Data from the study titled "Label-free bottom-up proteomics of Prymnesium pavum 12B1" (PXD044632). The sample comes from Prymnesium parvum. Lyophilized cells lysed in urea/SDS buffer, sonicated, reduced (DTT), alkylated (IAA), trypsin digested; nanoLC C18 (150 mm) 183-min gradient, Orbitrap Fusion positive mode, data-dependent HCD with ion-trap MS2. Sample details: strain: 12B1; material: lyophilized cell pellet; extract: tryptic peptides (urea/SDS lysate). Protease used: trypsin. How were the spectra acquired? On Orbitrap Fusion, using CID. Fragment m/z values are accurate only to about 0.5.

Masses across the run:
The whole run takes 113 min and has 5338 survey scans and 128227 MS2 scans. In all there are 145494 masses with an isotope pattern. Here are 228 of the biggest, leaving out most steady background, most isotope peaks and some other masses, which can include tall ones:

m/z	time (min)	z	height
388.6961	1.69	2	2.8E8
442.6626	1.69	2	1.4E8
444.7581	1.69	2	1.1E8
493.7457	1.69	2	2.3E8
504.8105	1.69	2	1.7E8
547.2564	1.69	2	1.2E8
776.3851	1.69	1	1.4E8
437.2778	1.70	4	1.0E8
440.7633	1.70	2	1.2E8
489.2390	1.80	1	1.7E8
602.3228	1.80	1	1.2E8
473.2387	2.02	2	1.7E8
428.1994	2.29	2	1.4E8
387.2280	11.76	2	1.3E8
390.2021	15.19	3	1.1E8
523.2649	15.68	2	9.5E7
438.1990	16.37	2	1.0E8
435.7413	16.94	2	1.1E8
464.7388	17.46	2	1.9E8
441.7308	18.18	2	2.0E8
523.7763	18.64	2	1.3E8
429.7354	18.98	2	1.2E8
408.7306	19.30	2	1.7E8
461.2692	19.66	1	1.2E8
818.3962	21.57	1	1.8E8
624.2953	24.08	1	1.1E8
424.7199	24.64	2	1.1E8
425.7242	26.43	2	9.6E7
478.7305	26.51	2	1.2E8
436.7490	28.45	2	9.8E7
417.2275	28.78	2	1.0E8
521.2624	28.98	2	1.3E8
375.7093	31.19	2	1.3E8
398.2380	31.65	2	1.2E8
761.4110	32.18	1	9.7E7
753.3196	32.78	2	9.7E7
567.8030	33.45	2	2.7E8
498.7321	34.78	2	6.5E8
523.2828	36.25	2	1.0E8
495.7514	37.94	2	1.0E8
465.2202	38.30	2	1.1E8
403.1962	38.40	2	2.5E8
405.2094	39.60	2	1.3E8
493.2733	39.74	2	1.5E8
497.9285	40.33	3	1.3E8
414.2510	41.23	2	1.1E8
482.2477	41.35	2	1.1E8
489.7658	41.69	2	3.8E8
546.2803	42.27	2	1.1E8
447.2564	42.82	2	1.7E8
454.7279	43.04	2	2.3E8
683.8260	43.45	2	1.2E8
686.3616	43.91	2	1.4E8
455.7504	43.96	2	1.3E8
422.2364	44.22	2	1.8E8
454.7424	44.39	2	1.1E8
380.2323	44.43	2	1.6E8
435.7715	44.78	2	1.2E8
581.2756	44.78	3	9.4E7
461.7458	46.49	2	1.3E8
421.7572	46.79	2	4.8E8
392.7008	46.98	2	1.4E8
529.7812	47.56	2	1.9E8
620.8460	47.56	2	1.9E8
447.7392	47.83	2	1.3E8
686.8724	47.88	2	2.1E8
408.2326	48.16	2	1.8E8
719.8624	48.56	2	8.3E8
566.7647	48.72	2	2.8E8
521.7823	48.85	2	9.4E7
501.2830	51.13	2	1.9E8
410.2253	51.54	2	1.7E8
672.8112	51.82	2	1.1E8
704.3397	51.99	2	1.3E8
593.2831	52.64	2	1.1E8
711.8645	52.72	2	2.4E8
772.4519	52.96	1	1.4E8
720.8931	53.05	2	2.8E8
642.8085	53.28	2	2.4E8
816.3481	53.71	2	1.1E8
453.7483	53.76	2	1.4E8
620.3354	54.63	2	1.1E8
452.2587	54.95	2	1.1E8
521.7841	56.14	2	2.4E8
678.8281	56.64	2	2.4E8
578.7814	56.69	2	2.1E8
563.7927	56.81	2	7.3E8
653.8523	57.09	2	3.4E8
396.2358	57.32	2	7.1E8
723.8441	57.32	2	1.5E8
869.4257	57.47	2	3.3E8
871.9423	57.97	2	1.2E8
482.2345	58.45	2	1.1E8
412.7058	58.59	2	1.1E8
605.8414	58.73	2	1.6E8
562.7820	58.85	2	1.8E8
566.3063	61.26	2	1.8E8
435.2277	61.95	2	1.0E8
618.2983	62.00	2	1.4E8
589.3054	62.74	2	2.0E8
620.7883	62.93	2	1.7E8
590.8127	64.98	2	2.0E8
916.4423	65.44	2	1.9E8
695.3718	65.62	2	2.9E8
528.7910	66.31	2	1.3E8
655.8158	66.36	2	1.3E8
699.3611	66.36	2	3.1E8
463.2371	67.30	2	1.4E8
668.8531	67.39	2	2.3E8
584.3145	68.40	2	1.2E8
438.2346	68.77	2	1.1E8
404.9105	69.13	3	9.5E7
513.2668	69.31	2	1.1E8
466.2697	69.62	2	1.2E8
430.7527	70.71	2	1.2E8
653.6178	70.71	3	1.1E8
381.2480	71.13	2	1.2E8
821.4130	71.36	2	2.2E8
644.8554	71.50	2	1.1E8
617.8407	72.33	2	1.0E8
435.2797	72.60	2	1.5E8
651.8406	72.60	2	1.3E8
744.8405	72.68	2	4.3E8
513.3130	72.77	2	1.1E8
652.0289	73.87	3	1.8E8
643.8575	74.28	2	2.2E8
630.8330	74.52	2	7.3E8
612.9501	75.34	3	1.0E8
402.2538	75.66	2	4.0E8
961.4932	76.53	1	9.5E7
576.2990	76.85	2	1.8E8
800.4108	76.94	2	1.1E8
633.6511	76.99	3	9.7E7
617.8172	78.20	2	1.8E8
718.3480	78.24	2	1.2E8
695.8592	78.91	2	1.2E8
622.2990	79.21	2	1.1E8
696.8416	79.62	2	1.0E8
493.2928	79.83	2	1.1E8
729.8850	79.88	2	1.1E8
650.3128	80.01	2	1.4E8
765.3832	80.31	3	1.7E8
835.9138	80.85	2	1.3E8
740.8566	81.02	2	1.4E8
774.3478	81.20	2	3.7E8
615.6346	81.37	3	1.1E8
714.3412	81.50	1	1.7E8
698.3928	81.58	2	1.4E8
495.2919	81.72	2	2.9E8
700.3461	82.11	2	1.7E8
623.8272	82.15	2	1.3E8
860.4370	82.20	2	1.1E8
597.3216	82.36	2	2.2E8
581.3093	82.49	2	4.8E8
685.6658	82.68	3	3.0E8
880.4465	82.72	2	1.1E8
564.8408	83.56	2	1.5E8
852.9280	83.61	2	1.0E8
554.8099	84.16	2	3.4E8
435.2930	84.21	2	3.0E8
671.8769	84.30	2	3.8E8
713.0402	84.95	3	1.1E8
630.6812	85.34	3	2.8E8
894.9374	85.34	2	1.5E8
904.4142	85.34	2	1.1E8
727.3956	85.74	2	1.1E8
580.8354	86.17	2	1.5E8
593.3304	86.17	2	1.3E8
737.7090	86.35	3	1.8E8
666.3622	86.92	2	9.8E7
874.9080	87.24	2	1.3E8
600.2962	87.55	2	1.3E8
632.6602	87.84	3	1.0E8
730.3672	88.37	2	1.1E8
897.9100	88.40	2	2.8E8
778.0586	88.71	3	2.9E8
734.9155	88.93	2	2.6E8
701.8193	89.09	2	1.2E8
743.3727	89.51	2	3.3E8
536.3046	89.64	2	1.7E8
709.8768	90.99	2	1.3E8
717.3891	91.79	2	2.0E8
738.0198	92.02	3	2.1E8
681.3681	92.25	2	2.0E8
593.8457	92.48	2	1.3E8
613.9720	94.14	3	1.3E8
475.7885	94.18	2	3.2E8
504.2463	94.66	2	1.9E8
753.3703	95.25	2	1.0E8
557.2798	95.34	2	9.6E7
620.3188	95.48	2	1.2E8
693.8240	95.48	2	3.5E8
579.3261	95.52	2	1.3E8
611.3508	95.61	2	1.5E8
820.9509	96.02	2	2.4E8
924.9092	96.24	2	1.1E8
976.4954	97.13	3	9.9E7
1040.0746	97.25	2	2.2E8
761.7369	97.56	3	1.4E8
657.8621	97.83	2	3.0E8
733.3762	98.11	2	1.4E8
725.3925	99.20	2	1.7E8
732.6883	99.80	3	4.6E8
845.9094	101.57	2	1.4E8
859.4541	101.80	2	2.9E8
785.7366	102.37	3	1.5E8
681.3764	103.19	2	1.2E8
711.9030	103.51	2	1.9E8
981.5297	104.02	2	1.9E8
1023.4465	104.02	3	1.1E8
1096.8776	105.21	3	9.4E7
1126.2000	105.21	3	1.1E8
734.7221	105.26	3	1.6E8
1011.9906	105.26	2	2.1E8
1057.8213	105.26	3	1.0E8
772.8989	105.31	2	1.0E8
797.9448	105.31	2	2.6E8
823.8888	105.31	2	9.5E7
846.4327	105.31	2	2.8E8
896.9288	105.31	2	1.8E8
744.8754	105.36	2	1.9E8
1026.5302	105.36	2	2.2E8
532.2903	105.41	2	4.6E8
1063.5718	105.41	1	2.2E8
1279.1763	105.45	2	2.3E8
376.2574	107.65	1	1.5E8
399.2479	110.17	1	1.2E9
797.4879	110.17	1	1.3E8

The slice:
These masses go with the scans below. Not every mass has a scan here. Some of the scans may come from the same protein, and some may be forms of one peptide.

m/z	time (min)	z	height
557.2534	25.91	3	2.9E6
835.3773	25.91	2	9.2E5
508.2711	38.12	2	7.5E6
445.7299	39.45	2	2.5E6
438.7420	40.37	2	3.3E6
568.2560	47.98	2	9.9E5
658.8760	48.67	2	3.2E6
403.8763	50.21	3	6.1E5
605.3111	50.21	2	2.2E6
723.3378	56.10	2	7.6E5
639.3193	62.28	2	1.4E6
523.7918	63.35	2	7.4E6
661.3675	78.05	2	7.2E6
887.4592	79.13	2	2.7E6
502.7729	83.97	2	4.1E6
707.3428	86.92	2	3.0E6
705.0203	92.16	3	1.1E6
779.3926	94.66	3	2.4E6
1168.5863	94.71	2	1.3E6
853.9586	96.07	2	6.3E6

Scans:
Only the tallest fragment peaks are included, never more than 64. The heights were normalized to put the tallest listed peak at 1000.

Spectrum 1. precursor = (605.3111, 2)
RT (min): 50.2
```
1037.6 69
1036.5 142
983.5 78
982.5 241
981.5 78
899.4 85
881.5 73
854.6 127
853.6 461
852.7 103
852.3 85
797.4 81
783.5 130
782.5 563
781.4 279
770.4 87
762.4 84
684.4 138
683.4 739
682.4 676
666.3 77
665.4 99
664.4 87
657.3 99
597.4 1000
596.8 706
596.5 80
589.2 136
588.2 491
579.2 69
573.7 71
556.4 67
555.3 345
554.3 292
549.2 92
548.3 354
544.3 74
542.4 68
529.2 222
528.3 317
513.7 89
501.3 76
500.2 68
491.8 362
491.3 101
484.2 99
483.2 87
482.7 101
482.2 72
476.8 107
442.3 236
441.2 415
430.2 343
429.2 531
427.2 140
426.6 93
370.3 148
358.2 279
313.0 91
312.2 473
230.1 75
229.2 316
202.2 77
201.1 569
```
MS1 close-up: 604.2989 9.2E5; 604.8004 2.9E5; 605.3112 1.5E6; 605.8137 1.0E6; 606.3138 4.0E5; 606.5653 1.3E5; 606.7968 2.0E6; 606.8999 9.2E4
Assignment: DLEAVQLEHR
Match confidence: almost certain
Lower-ranked matches: none close
From: PH domain-containing protein (AB1Y20_002775, A0AB34JCS0)
Assignments:
* 312.2 = y2
* 441.2 = y3
* 554.3 = y4
* 682.4 = y5
* 781.4 = y6
* 427.2 = y7(2+)
* 981.5 = y8
* 491.8 = y8(2+)
* 229.2 = b2
* 358.2 = b3
* 429.2 = b4
* 528.3 = b5
* 665.4 = y5-NH3
* 881.5 = b8-NH3
* 201.1 = a2
* 500.2 = a5
* 596.8 = parent-H2O(2+)

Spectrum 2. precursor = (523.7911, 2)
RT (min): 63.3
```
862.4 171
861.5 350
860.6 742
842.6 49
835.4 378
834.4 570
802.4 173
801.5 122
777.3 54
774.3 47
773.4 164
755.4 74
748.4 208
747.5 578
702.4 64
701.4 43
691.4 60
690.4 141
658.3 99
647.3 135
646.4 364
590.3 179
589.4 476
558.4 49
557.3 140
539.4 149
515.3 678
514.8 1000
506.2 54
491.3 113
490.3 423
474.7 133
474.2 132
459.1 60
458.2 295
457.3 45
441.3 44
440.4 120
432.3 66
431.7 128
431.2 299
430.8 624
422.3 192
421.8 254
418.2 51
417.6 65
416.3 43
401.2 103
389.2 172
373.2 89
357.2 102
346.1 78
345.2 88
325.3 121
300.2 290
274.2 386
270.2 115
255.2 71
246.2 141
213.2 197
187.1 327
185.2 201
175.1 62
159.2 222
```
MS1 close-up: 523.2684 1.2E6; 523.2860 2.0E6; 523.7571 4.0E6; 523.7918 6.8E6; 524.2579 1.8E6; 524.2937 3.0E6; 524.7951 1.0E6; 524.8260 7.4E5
Assignment: SVLGTVTDVR
Match confidence: almost certain
Lower-ranked matches: none close
From: CCT-theta (AB1Y20_011007, A0AB34IKJ1)
Assignments:
* 175.1 = y1
* 274.2 = y2
* 389.2 = y3
* 490.3 = y4
* 589.4 = y5
* 690.4 = y6
* 747.5 = y7
* 860.6 = y8
* 430.8 = y8(2+)
* 187.1 = b2
* 300.2 = b3
* 357.2 = b4
* 458.2 = b5
* 557.3 = b6
* 658.3 = b7
* 773.4 = b8
* 842.6 = y8-H2O
* 440.4 = b5-H2O
* 539.4 = b6-H2O
* 755.4 = b8-H2O
* 159.2 = a2
* 514.8 = parent-H2O(2+)
* 441.3 = b5-H2O 13C
* 459.1 = b5 13C
* 491.3 = y4 13C
* 558.4 = b6 13C
* 590.3 = y5 13C
* 691.4 = y6 13C
* 748.4 = y7 13C
* 774.3 = b8 13C
* 861.5 = y8 13C

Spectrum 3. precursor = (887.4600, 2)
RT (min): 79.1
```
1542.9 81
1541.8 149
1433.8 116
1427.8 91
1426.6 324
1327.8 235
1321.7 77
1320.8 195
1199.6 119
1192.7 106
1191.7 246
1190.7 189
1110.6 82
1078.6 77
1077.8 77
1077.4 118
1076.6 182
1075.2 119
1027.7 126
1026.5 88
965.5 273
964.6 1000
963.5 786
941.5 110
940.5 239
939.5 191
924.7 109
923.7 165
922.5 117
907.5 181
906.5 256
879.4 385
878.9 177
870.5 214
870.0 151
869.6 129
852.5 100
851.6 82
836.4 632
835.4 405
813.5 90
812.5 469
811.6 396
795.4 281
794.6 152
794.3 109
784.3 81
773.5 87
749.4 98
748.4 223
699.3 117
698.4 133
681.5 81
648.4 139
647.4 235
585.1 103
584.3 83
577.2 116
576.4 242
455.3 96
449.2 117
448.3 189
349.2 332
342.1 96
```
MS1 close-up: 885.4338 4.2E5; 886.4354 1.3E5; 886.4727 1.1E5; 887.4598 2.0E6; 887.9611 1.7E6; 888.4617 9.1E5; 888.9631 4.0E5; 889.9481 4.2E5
Assignment: IVELENLGASTAQVDSK
Match confidence: almost certain
Lower-ranked matches: none close
From: PH domain-containing protein (AB1Y20_002775, A0AB34JCS0)
Assignments:
* 349.2 = y3
* 448.3 = y4
* 576.4 = y5
* 647.4 = y6
* 748.4 = y7
* 835.4 = y8
* 906.5 = y9
* 963.5 = y10
* 1076.6 = y11
* 1190.7 = y12
* 342.1 = b3
* 455.3 = b4
* 584.3 = b5
* 698.4 = b6
* 811.6 = b7
* 939.5 = b9
* 1026.5 = b10
* 851.6 = b8-NH3
* 922.5 = b9-NH3
* 1110.6 = b11-NH3
* 879.4 = parent-NH3(2+)
* 577.2 = y5 13C
* 749.4 = y7 13C
* 907.5 = y9 13C
* 1077.4 = y11 13C

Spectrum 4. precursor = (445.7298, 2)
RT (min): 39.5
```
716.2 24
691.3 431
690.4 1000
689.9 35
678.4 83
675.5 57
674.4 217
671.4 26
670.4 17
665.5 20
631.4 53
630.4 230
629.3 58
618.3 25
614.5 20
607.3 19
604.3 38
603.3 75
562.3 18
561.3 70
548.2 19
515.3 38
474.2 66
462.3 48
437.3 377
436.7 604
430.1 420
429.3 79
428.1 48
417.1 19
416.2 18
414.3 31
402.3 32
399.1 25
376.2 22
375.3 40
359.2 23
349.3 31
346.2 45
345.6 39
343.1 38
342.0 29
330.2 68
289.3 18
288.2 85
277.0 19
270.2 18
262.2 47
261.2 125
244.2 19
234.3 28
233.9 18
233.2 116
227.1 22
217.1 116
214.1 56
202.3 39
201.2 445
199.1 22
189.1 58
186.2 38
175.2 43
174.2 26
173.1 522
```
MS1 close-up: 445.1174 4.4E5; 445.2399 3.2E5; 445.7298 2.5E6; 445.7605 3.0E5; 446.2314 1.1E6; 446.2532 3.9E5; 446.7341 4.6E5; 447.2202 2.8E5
Assignment: SLSEDALR
Match confidence: almost certain
Lower-ranked matches: none close
From: PH domain-containing protein (AB1Y20_002775, A0AB34JCS0)
Assignments:
* 175.2 = y1
* 359.2 = y3
* 474.2 = y4
* 690.4 = y6
* 201.2 = b2
* 399.1 = b4-H2O
* 173.1 = a2
* 288.2 = y2 or b3
* 436.7 = parent-H2O(2+)
* 691.3 = y6 13C

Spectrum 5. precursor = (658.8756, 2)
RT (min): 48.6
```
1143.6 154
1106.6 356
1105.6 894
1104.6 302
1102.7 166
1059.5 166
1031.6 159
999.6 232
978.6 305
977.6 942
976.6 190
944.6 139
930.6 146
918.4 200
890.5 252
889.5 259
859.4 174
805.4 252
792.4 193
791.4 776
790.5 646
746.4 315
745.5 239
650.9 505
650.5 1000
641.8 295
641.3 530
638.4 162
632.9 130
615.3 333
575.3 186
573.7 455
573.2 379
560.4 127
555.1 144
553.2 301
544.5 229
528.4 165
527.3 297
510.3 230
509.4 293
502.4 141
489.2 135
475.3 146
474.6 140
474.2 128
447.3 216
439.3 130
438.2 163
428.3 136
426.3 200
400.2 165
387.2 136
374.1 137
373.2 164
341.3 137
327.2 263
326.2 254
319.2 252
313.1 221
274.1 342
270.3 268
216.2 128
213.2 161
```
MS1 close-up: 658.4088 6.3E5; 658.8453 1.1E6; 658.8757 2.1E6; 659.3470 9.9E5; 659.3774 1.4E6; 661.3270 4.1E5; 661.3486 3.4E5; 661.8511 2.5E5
Assignment: IVGASVQSTTVVR
Match confidence: almost certain
Lower-ranked matches: none close
From: CCT-theta (AB1Y20_011007, A0AB34IKJ1)
Assignments:
* 274.1 = y2
* 373.2 = y3
* 474.2 = y4
* 575.3 = y5
* 790.5 = y7
* 889.5 = y8
* 976.6 = y9
* 1104.6 = y11
* 553.2 = y11(2+)
* 213.2 = b2
* 270.3 = b3
* 341.3 = b4
* 428.3 = b5
* 527.3 = b6
* 944.6 = b10
* 509.4 = b6-H2O
* 638.4 = b7-NH3
* 400.2 = a5
* 650.9 = parent-NH3(2+)

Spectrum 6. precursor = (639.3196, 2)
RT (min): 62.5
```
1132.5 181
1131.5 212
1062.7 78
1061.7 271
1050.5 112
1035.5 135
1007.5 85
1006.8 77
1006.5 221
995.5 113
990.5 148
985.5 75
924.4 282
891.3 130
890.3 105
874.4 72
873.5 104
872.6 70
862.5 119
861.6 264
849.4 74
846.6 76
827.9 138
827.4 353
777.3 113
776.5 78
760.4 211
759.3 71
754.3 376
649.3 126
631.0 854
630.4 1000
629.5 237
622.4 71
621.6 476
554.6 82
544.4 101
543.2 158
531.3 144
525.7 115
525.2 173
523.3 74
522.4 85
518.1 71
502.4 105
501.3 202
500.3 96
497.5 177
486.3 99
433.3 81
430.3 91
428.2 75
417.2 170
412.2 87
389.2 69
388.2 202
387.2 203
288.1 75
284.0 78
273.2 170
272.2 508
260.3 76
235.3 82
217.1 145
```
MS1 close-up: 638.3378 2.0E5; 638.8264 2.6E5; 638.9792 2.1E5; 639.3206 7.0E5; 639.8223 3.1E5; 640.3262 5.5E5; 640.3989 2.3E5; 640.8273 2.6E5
Assignment: SEAETMQLQLK
Match confidence: almost certain
Lower-ranked matches: none close
From: PH domain-containing protein (AB1Y20_002775, A0AB34JCS0)
Assignments:
* 260.3 = y2
* 501.3 = y4
* 629.5 = y5
* 760.4 = y6
* 861.6 = y7
* 990.5 = y8
* 1061.7 = y9
* 531.3 = y9(2+)
* 217.1 = b2
* 288.1 = b3
* 417.2 = b4
* 518.1 = b5
* 649.3 = b6
* 777.3 = b7
* 890.3 = b8
* 1131.5 = b10
* 759.3 = b7-H2O
* 873.5 = b8-NH3
* 630.4 = parent-H2O(2+)
* 862.5 = y7 13C
* 874.4 = b8-NH3 13C
* 1062.7 = y9 13C
* 1132.5 = b10 13C

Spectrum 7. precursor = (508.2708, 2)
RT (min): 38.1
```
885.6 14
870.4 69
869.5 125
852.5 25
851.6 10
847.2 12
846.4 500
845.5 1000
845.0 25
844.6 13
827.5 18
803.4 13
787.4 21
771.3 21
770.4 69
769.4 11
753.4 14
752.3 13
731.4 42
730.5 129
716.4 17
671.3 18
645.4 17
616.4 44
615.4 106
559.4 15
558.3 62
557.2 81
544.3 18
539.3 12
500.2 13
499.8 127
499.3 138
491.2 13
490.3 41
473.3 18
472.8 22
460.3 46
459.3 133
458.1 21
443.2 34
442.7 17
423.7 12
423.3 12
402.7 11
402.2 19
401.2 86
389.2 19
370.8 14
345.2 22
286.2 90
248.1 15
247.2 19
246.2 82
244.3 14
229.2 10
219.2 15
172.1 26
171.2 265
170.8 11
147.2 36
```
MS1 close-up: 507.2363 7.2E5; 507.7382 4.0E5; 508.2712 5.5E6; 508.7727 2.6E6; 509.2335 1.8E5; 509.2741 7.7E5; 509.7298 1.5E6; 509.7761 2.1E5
Assignment: AVDDGVNVVK
Match confidence: almost certain
Lower-ranked matches: none close
From: CCT-theta (AB1Y20_011007, A0AB34IKJ1)
Assignments:
* 147.2 = y1
* 246.2 = y2
* 345.2 = y3
* 459.3 = y4
* 615.4 = y6
* 730.5 = y7
* 845.5 = y8
* 472.8 = y9(2+)
* 171.2 = b2
* 286.2 = b3
* 401.2 = b4
* 458.1 = b5
* 557.2 = b6
* 770.4 = b8
* 869.5 = b9
* 852.5 = b9-NH3
* 499.3 = parent-H2O(2+)
* 402.2 = b4 13C
* 460.3 = y4 13C
* 616.4 = y6 13C
* 731.4 = y7 13C
* 771.3 = b8 13C
* 846.4 = y8 13C
* 870.4 = b9 13C

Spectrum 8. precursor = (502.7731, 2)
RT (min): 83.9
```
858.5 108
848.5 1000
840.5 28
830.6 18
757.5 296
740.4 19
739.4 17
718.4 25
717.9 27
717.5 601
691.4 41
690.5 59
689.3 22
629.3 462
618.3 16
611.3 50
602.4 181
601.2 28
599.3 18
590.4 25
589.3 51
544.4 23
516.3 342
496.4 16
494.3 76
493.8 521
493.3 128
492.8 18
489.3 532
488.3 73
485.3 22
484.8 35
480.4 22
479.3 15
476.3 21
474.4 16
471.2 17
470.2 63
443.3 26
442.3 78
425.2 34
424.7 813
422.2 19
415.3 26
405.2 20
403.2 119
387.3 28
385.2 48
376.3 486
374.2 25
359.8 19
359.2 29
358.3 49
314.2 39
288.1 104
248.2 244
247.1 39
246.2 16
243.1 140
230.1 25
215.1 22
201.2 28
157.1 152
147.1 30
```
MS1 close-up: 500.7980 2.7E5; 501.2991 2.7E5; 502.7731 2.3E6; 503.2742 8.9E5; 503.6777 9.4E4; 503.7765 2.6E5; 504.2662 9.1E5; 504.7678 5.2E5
Assignment: GVMDLLQTK
Match confidence: almost certain
Lower-ranked matches: none close
From: CCT-theta (AB1Y20_011007, A0AB34IKJ1)
Assignments:
* 147.1 = y1
* 248.2 = y2
* 376.3 = y3
* 489.3 = y4
* 602.4 = y5
* 717.5 = y6
* 848.5 = y7
* 424.7 = y7(2+)
* 157.1 = b2
* 288.1 = b3
* 403.2 = b4
* 516.3 = b5
* 629.3 = b6
* 757.5 = b7
* 858.5 = b8
* 230.1 = y2-H2O
* 358.3 = y3-H2O
* 385.2 = b4-H2O
* 611.3 = b6-H2O
* 739.4 = b7-H2O
* 840.5 = b8-H2O
* 488.3 = a5
* 493.8 = parent-H2O(2+)

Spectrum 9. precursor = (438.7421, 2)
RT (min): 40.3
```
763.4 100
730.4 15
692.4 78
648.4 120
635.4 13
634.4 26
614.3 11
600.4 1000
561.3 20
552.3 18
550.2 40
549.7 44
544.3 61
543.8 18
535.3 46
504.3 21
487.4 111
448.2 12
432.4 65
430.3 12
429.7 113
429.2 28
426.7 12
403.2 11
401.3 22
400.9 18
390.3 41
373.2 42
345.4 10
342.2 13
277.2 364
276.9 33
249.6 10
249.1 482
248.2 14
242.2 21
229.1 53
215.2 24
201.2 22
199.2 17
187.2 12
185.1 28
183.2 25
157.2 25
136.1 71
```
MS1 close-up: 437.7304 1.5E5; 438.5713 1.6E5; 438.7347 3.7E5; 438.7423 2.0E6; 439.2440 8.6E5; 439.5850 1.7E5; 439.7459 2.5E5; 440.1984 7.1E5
Assignment: LYINPEK
Match confidence: almost certain
Lower-ranked matches: none close
From: H/ACA ribonucleoprotein complex subunit (AB1Y20_006279, A0AB34J3J2)
Assignments:
* 373.2 = y3
* 487.4 = y4
* 600.4 = y5
* 763.4 = y6
* 277.2 = b2
* 390.3 = b3
* 504.3 = b4
* 730.4 = b6
* 249.1 = a2
* 429.7 = parent-H2O(2+)
* 136.1 = imm(Y)

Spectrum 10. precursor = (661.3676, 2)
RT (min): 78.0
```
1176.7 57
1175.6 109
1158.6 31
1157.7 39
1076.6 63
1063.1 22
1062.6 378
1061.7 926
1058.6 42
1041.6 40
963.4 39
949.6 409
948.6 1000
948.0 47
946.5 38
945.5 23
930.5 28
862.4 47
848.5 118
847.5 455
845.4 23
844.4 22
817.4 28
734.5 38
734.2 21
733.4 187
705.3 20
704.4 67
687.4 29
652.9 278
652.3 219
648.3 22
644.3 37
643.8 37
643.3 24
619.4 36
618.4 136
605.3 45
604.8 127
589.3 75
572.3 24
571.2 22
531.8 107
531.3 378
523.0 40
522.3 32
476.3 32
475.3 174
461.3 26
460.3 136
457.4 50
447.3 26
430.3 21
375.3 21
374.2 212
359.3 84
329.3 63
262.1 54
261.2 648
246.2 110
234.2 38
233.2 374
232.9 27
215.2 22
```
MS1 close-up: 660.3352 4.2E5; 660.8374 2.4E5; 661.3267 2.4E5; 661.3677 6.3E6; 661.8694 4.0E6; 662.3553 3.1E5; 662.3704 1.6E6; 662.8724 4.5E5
Assignment: LFITNDSATIVK
Match confidence: almost certain
Lower-ranked matches: none close
From: CCT-theta (AB1Y20_011007, A0AB34IKJ1)
Assignments:
* 246.2 = y2
* 359.3 = y3
* 460.3 = y4
* 531.3 = y5
* 618.4 = y6
* 733.4 = y7
* 847.5 = y8
* 948.6 = y9
* 1061.7 = y10
* 604.8 = y11(2+)
* 261.2 = b2
* 374.2 = b3
* 475.3 = b4
* 589.3 = b5
* 704.4 = b6
* 862.4 = b8
* 963.4 = b9
* 1076.6 = b10
* 1175.6 = b11
* 930.5 = y9-H2O
* 457.4 = b4-H2O
* 572.3 = b5-NH3
* 687.4 = b6-NH3
* 844.4 = b8-H2O
* 845.4 = b8-NH3
* 945.5 = b9-H2O
* 946.5 = b9-NH3
* 1058.6 = b10-H2O
* 1157.7 = b11-H2O
* 233.2 = a2
* 447.3 = a4
* 652.3 = parent-H2O(2+)
* 375.3 = b3 13C
* 461.3 = y4 13C
* 476.3 = b4 13C
* 619.4 = y6 13C
* 705.3 = b6 13C
* 848.5 = y8 13C
* 949.6 = y9 13C
* 1062.6 = y10 13C
* 1176.7 = b11 13C

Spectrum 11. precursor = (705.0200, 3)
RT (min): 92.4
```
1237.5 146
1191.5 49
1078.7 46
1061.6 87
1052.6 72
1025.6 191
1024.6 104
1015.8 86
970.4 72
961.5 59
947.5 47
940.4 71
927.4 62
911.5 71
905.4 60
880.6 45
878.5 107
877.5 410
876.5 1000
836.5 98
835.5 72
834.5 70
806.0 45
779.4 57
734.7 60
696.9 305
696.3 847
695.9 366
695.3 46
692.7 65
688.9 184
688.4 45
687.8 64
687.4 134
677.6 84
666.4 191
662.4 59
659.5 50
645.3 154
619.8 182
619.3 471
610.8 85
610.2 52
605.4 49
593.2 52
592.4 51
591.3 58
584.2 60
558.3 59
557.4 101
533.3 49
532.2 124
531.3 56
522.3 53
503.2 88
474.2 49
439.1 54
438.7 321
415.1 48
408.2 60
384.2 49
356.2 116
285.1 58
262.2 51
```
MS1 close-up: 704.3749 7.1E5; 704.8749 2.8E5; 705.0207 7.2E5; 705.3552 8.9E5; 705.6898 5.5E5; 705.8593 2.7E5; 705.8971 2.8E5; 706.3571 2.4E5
Assignment: SSNDKIPYFNAPIYLENK
Match confidence: almost certain
Lower-ranked matches: none close
From: H/ACA ribonucleoprotein complex subunit (AB1Y20_006279, A0AB34J3J2)
Assignments:
* 503.2 = y4
* 666.4 = y5
* 779.4 = y6
* 876.5 = y7
* 438.7 = y7(2+)
* 947.5 = y8
* 474.2 = y8(2+)
* 1061.6 = y9
* 531.3 = y9(2+)
* 532.2 = b5
* 645.3 = b6
* 905.4 = b8
* 1052.6 = b9
* 1237.5 = b11
* 619.3 = b11(2+)
* 806.0 = b14(2+)
* 533.3 = b5 13C
* 877.5 = y7 13C

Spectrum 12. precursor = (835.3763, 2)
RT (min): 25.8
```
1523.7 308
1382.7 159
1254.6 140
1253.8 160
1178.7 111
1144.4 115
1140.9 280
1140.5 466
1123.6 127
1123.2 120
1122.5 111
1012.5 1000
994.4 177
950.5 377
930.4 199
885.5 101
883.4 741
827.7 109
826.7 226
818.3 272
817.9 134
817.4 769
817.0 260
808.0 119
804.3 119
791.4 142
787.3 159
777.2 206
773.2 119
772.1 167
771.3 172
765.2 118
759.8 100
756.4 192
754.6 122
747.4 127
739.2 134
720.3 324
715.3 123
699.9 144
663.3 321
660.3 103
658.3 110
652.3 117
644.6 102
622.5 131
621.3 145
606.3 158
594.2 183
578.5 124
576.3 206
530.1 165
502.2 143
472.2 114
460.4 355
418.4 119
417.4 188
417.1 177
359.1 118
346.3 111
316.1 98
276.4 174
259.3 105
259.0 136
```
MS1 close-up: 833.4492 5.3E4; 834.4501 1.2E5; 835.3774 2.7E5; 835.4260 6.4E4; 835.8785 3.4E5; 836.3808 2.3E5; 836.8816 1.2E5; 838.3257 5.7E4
Assignment: SAEEIKEYNNSEEK
Match confidence: almost certain
Lower-ranked matches: none close
From: CCT-theta (AB1Y20_011007, A0AB34IKJ1)
Assignments:
* 276.4 = y2
* 606.3 = y5
* 720.3 = y6
* 883.4 = y7
* 1012.5 = y8
* 1140.5 = y9
* 1253.8 = y10
* 1382.7 = y11
* 756.4 = y12(2+)
* 417.4 = b4
* 530.1 = b5
* 658.3 = b6
* 787.3 = b7
* 950.5 = b8
* 1178.7 = b10
* 1523.7 = b13
* 994.4 = y8-H2O
* 1122.5 = y9-H2O
* 1123.6 = y9-NH3
* 502.2 = a5
* 826.7 = parent-H2O(2+)

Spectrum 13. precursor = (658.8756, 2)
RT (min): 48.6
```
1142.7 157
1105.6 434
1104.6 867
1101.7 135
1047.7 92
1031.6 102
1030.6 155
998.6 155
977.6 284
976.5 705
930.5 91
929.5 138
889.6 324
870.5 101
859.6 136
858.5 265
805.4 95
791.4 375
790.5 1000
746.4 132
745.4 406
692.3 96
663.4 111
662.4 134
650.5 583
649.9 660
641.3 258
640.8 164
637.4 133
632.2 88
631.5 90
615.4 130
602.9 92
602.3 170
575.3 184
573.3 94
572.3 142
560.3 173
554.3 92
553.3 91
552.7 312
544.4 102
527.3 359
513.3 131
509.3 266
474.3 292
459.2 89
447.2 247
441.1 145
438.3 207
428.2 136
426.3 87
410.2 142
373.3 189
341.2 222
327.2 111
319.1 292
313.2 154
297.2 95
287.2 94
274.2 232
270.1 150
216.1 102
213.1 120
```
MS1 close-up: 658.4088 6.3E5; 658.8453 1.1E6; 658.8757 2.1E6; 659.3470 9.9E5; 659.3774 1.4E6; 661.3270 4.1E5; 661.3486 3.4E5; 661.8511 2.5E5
Same precursor as scan 5 and at about the same time. Recurring here: scan 5's y2, y3, y4, y5, y7, y8, y9 and y11.
Assignment: IVGASVQSTTVVR
Match confidence: almost certain
Lower-ranked matches: none close
From: CCT-theta (AB1Y20_011007, A0AB34IKJ1)
Assignments:
* 274.2 = y2
* 373.3 = y3
* 474.3 = y4
* 575.3 = y5
* 662.4 = y6
* 790.5 = y7
* 889.6 = y8
* 976.5 = y9
* 1047.7 = y10
* 1104.6 = y11
* 552.7 = y11(2+)
* 602.3 = y12(2+)
* 213.1 = b2
* 270.1 = b3
* 341.2 = b4
* 428.2 = b5
* 527.3 = b6
* 1142.7 = b12
* 1030.6 = y10-NH3
* 410.2 = b5-H2O
* 509.3 = b6-H2O
* 637.4 = b7-H2O
* 313.2 = a4
* 649.9 = parent-H2O(2+)
* 791.4 = y7 13C
* 977.6 = y9 13C
* 1031.6 = y10-NH3 13C
* 1105.6 = y11 13C

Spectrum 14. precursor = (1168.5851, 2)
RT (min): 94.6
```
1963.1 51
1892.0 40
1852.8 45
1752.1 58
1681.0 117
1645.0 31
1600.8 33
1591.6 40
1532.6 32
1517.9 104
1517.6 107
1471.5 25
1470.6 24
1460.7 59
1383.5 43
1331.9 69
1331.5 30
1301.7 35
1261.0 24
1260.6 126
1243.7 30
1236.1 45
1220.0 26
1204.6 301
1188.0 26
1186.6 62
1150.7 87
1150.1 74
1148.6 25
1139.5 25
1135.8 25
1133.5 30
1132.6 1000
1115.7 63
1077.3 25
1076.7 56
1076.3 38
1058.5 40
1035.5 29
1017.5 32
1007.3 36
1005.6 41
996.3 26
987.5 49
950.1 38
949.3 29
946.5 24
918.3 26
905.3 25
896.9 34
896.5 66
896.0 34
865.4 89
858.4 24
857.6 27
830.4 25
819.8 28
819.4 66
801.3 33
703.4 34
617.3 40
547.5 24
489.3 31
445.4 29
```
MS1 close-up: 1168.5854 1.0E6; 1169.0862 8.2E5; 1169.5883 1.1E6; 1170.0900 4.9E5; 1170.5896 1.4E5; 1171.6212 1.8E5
Assignment: LADAITAYGEAQPGLEQYAINK
Match confidence: almost certain
Lower-ranked matches: none close
From: CCT-theta (AB1Y20_011007, A0AB34IKJ1)
Assignments:
* 445.4 = y4
* 865.4 = y7
* 1035.5 = y9
* 1132.6 = y10
* 1260.6 = y11
* 1331.9 = y12
* 1460.7 = y13
* 1517.6 = y14
* 1681.0 = y15
* 1752.1 = y16
* 1852.8 = y17
* 819.4 = b8
* 1005.6 = b10
* 1204.6 = b12
* 1301.7 = b13
* 1600.8 = b16
* 1892.0 = b18
* 1963.1 = b19
* 1115.7 = y10-NH3
* 1243.7 = y11-NH3
* 801.3 = b8-H2O
* 987.5 = b10-H2O
* 1058.5 = b11-H2O
* 1186.6 = b12-H2O
* 1133.5 = y10 13C

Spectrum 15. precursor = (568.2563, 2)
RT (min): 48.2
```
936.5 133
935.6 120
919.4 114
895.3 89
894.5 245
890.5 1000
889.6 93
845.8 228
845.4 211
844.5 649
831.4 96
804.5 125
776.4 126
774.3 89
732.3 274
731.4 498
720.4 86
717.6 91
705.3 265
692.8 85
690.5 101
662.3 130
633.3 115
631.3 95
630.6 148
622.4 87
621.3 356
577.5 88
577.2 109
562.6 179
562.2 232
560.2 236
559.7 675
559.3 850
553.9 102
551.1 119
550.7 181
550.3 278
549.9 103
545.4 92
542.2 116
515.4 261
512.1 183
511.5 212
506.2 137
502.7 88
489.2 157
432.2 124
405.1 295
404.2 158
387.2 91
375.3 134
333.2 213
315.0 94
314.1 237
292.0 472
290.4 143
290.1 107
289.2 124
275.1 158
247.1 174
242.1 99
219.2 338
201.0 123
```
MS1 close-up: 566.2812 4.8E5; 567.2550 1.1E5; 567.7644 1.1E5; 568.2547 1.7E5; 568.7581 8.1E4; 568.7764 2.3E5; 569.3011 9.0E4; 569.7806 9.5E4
Assignment: MC(+57.02)ITDPEAAK
Match confidence: almost certain
Lower-ranked matches: none close
From: PH domain-containing protein (AB1Y20_002775, A0AB34JCS0)
Assignments:
* 289.2 = y3
* 515.4 = y5
* 731.4 = y7
* 844.5 = y8
* 502.7 = y9(2+)
* 292.0 = b2
* 405.1 = b3
* 506.2 = b4
* 621.3 = b5
* 387.2 = b3-H2O
* 559.3 = parent-H2O(2+)
* 622.4 = b5 13C
* 732.3 = y7 13C
* 845.4 = y8 13C

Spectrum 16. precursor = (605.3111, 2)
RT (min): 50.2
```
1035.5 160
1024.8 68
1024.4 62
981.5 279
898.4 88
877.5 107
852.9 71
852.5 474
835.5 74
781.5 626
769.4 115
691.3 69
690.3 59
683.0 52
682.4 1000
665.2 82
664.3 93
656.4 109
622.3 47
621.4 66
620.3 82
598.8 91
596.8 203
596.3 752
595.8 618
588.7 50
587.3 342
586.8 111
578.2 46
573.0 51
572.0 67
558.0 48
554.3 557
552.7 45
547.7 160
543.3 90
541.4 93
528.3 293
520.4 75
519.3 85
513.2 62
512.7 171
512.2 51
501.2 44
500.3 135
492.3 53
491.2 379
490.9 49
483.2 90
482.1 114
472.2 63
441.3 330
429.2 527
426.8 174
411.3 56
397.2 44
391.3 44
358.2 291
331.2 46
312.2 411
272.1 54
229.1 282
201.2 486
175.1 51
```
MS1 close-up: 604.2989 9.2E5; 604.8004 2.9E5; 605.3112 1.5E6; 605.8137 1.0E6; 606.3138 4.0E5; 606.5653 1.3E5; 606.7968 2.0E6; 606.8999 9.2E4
The same precursor as scan 1 and at about the same time. Recurring here: that scan's b5, y2, y3, y4, y5, y6, y7(2+) and y8.
Assignment: DLEAVQLEHR
Match confidence: almost certain
Lower-ranked matches: none close
From: PH domain-containing protein (AB1Y20_002775, A0AB34JCS0)
Assignments:
* 175.1 = y1
* 312.2 = y2
* 441.3 = y3
* 554.3 = y4
* 682.4 = y5
* 781.5 = y6
* 391.3 = y6(2+)
* 852.5 = y7
* 426.8 = y7(2+)
* 981.5 = y8
* 491.2 = y8(2+)
* 547.7 = y9(2+)
* 229.1 = b2
* 358.2 = b3
* 429.2 = b4
* 528.3 = b5
* 656.4 = b6
* 769.4 = b7
* 898.4 = b8
* 1035.5 = b9
* 664.3 = y5-H2O
* 835.5 = y7-NH3
* 411.3 = b4-H2O
* 201.2 = a2
* 596.3 = parent-H2O(2+)

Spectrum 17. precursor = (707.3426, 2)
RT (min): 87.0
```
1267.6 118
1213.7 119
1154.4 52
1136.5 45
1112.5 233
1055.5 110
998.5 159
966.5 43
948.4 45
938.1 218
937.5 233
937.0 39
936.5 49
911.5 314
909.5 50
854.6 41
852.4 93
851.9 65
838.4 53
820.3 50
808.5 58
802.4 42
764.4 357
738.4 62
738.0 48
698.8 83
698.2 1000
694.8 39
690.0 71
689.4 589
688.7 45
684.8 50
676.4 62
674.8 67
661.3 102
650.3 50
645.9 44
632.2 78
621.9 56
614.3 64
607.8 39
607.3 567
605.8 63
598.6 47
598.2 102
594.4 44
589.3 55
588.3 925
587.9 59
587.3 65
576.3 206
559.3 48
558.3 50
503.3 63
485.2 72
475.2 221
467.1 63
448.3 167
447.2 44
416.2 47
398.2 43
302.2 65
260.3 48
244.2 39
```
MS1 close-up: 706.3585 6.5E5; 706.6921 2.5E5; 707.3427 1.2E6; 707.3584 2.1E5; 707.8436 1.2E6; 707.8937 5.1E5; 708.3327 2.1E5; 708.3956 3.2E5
Assignment: SLTGGSFGMQGMLK
Match confidence: almost certain
Lower-ranked matches: none close
From: CCT-theta (AB1Y20_011007, A0AB34IKJ1)
Assignments:
* 260.3 = y2
* 448.3 = y4
* 576.3 = y5
* 764.4 = y7
* 911.5 = y8
* 998.5 = y9
* 1055.5 = y10
* 1112.5 = y11
* 1213.7 = y12
* 607.3 = y12(2+)
* 302.2 = b3
* 416.2 = b5
* 503.3 = b6
* 650.3 = b7
* 838.4 = b9
* 966.5 = b10
* 1154.4 = b12
* 1267.6 = b13
* 558.3 = y5-H2O
* 398.2 = b5-H2O
* 485.2 = b6-H2O
* 820.3 = b9-H2O
* 948.4 = b10-H2O
* 1136.5 = b12-H2O
* 475.2 = a6
* 689.4 = y6-H2O or b8-H2O
* 698.2 = parent-H2O(2+)

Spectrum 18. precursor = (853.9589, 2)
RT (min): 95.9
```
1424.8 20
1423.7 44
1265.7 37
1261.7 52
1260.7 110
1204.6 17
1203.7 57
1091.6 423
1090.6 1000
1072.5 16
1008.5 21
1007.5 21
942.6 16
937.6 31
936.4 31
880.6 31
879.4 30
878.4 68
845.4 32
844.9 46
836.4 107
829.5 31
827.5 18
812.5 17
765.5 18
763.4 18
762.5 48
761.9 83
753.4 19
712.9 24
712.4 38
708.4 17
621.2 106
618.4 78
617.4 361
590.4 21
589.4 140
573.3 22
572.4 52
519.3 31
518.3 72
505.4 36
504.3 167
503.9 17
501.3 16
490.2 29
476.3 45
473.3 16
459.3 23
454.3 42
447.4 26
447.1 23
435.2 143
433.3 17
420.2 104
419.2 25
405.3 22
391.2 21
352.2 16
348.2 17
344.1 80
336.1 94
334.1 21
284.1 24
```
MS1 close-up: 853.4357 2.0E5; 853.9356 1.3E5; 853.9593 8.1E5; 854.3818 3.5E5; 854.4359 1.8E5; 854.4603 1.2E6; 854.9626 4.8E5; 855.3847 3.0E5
Assignment: IAVYGIPLDSVTTETK
Match confidence: highly likely
Lower-ranked matches: none close
From: CCT-theta (AB1Y20_011007, A0AB34IKJ1)
Assignments:
* 765.5 = y7
* 880.6 = y8
* 1090.6 = y10
* 1203.7 = y11
* 1260.7 = y12
* 1423.7 = y13
* 712.4 = y13(2+)
* 761.9 = y14(2+)
* 284.1 = b3
* 447.4 = b4
* 504.3 = b5
* 617.4 = b6
* 942.6 = b9
* 1072.5 = y10-H2O
* 419.2 = a4
* 476.3 = a5
* 589.4 = a6
* 505.4 = b5 13C
* 618.4 = b6 13C
* 1091.6 = y10 13C
* 1204.6 = y11 13C
* 1261.7 = y12 13C
* 1424.8 = y13 13C

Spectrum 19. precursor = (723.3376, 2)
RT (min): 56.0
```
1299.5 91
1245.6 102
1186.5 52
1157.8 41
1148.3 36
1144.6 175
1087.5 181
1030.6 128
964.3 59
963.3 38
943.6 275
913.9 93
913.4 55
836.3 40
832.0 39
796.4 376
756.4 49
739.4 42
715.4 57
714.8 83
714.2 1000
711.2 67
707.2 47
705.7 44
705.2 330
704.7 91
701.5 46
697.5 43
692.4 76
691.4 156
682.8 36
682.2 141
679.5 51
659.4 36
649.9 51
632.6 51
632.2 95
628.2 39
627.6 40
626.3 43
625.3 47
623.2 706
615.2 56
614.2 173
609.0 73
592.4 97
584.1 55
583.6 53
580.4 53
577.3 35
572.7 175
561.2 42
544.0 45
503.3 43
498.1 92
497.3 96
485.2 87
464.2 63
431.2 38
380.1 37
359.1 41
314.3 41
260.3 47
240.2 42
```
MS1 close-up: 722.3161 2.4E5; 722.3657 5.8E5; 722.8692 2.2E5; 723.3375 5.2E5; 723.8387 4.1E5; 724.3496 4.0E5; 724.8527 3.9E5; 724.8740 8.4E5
Against scan 17, the neutral mass is about 31.99 Da heavier. Recurring here: that scan's b6 and y2. Shifted by that mass: scan 17's b12 to 1186.5, b13 to 1299.5, y7 to 796.4, y8 to 943.6, y9 to 1030.6.
Assignment: SLTGGSFGM(+15.99)QGM(+15.99)LK
Match confidence: almost certain
Lower-ranked matches: none close
From: CCT-theta (AB1Y20_011007, A0AB34IKJ1)
Assignments:
* 260.3 = y2
* 464.2 = y4
* 592.4 = y5
* 739.4 = y6
* 796.4 = y7
* 943.6 = y8
* 1030.6 = y9
* 1087.5 = y10
* 1144.6 = y11
* 572.7 = y11(2+)
* 1245.6 = y12
* 623.2 = y12(2+)
* 359.1 = b4
* 503.3 = b6
* 1186.5 = b12
* 1299.5 = b13
* 485.2 = b6-H2O
* 836.3 = b9-H2O
* 714.2 = parent-H2O(2+)

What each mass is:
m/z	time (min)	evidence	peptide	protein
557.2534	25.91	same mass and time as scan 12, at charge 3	SAEEIKEYNNSEEK	CCT-theta (A0AB34IKJ1)
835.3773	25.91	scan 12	SAEEIKEYNNSEEK	CCT-theta (A0AB34IKJ1)
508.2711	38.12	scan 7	AVDDGVNVVK	CCT-theta (A0AB34IKJ1)
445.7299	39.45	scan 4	SLSEDALR	PH domain-containing protein (A0AB34JCS0)
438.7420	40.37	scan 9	LYINPEK	H/ACA ribonucleoprotein complex subunit (A0AB34J3J2)
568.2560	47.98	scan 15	MC(+57.02)ITDPEAAK	PH domain-containing protein (A0AB34JCS0)
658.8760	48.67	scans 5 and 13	IVGASVQSTTVVR	CCT-theta (A0AB34IKJ1)
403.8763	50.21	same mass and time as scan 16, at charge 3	DLEAVQLEHR	PH domain-containing protein (A0AB34JCS0)
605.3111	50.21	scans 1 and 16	DLEAVQLEHR	PH domain-containing protein (A0AB34JCS0)
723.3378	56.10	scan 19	SLTGGSFGM(+15.99)QGM(+15.99)LK	CCT-theta (A0AB34IKJ1)
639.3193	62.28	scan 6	SEAETMQLQLK	PH domain-containing protein (A0AB34JCS0)
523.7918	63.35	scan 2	SVLGTVTDVR	CCT-theta (A0AB34IKJ1)
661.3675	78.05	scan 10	LFITNDSATIVK	CCT-theta (A0AB34IKJ1)
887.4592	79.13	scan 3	IVELENLGASTAQVDSK	PH domain-containing protein (A0AB34JCS0)
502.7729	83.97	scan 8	GVMDLLQTK	CCT-theta (A0AB34IKJ1)
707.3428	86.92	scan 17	SLTGGSFGMQGMLK	CCT-theta (A0AB34IKJ1)
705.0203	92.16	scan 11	SSNDKIPYFNAPIYLENK	H/ACA ribonucleoprotein complex subunit (A0AB34J3J2)
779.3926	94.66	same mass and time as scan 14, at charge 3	LADAITAYGEAQPGLEQYAINK	CCT-theta (A0AB34IKJ1)
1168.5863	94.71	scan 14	LADAITAYGEAQPGLEQYAINK	CCT-theta (A0AB34IKJ1)
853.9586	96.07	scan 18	IAVYGIPLDSVTTETK	CCT-theta (A0AB34IKJ1)

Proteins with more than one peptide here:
- Scans 1, 3, 4, 6, 15 and 16: 5 peptides of PH domain-containing protein (AB1Y20_002775, A0AB34JCS0). These scans cover residues 122-131, 153-160, 165-174, 301-317 and 334-344 of its 359 residues.
- Scans 2, 5, 7, 8, 10, 12, 13, 14, 17, 18 and 19: 9 peptides of CCT-theta (AB1Y20_011007, A0AB34IKJ1). These scans cover residues 6-19, 66-77, 213-225, 232-241, 245-260, 267-280, 397-406, 425-446 and 497-505 of its 545 residues.
- Scans 9 and 11: 2 peptides of H/ACA ribonucleoprotein complex subunit (AB1Y20_006279, A0AB34J3J2). These scans cover residues 52-69 and 134-140 of its 205 residues.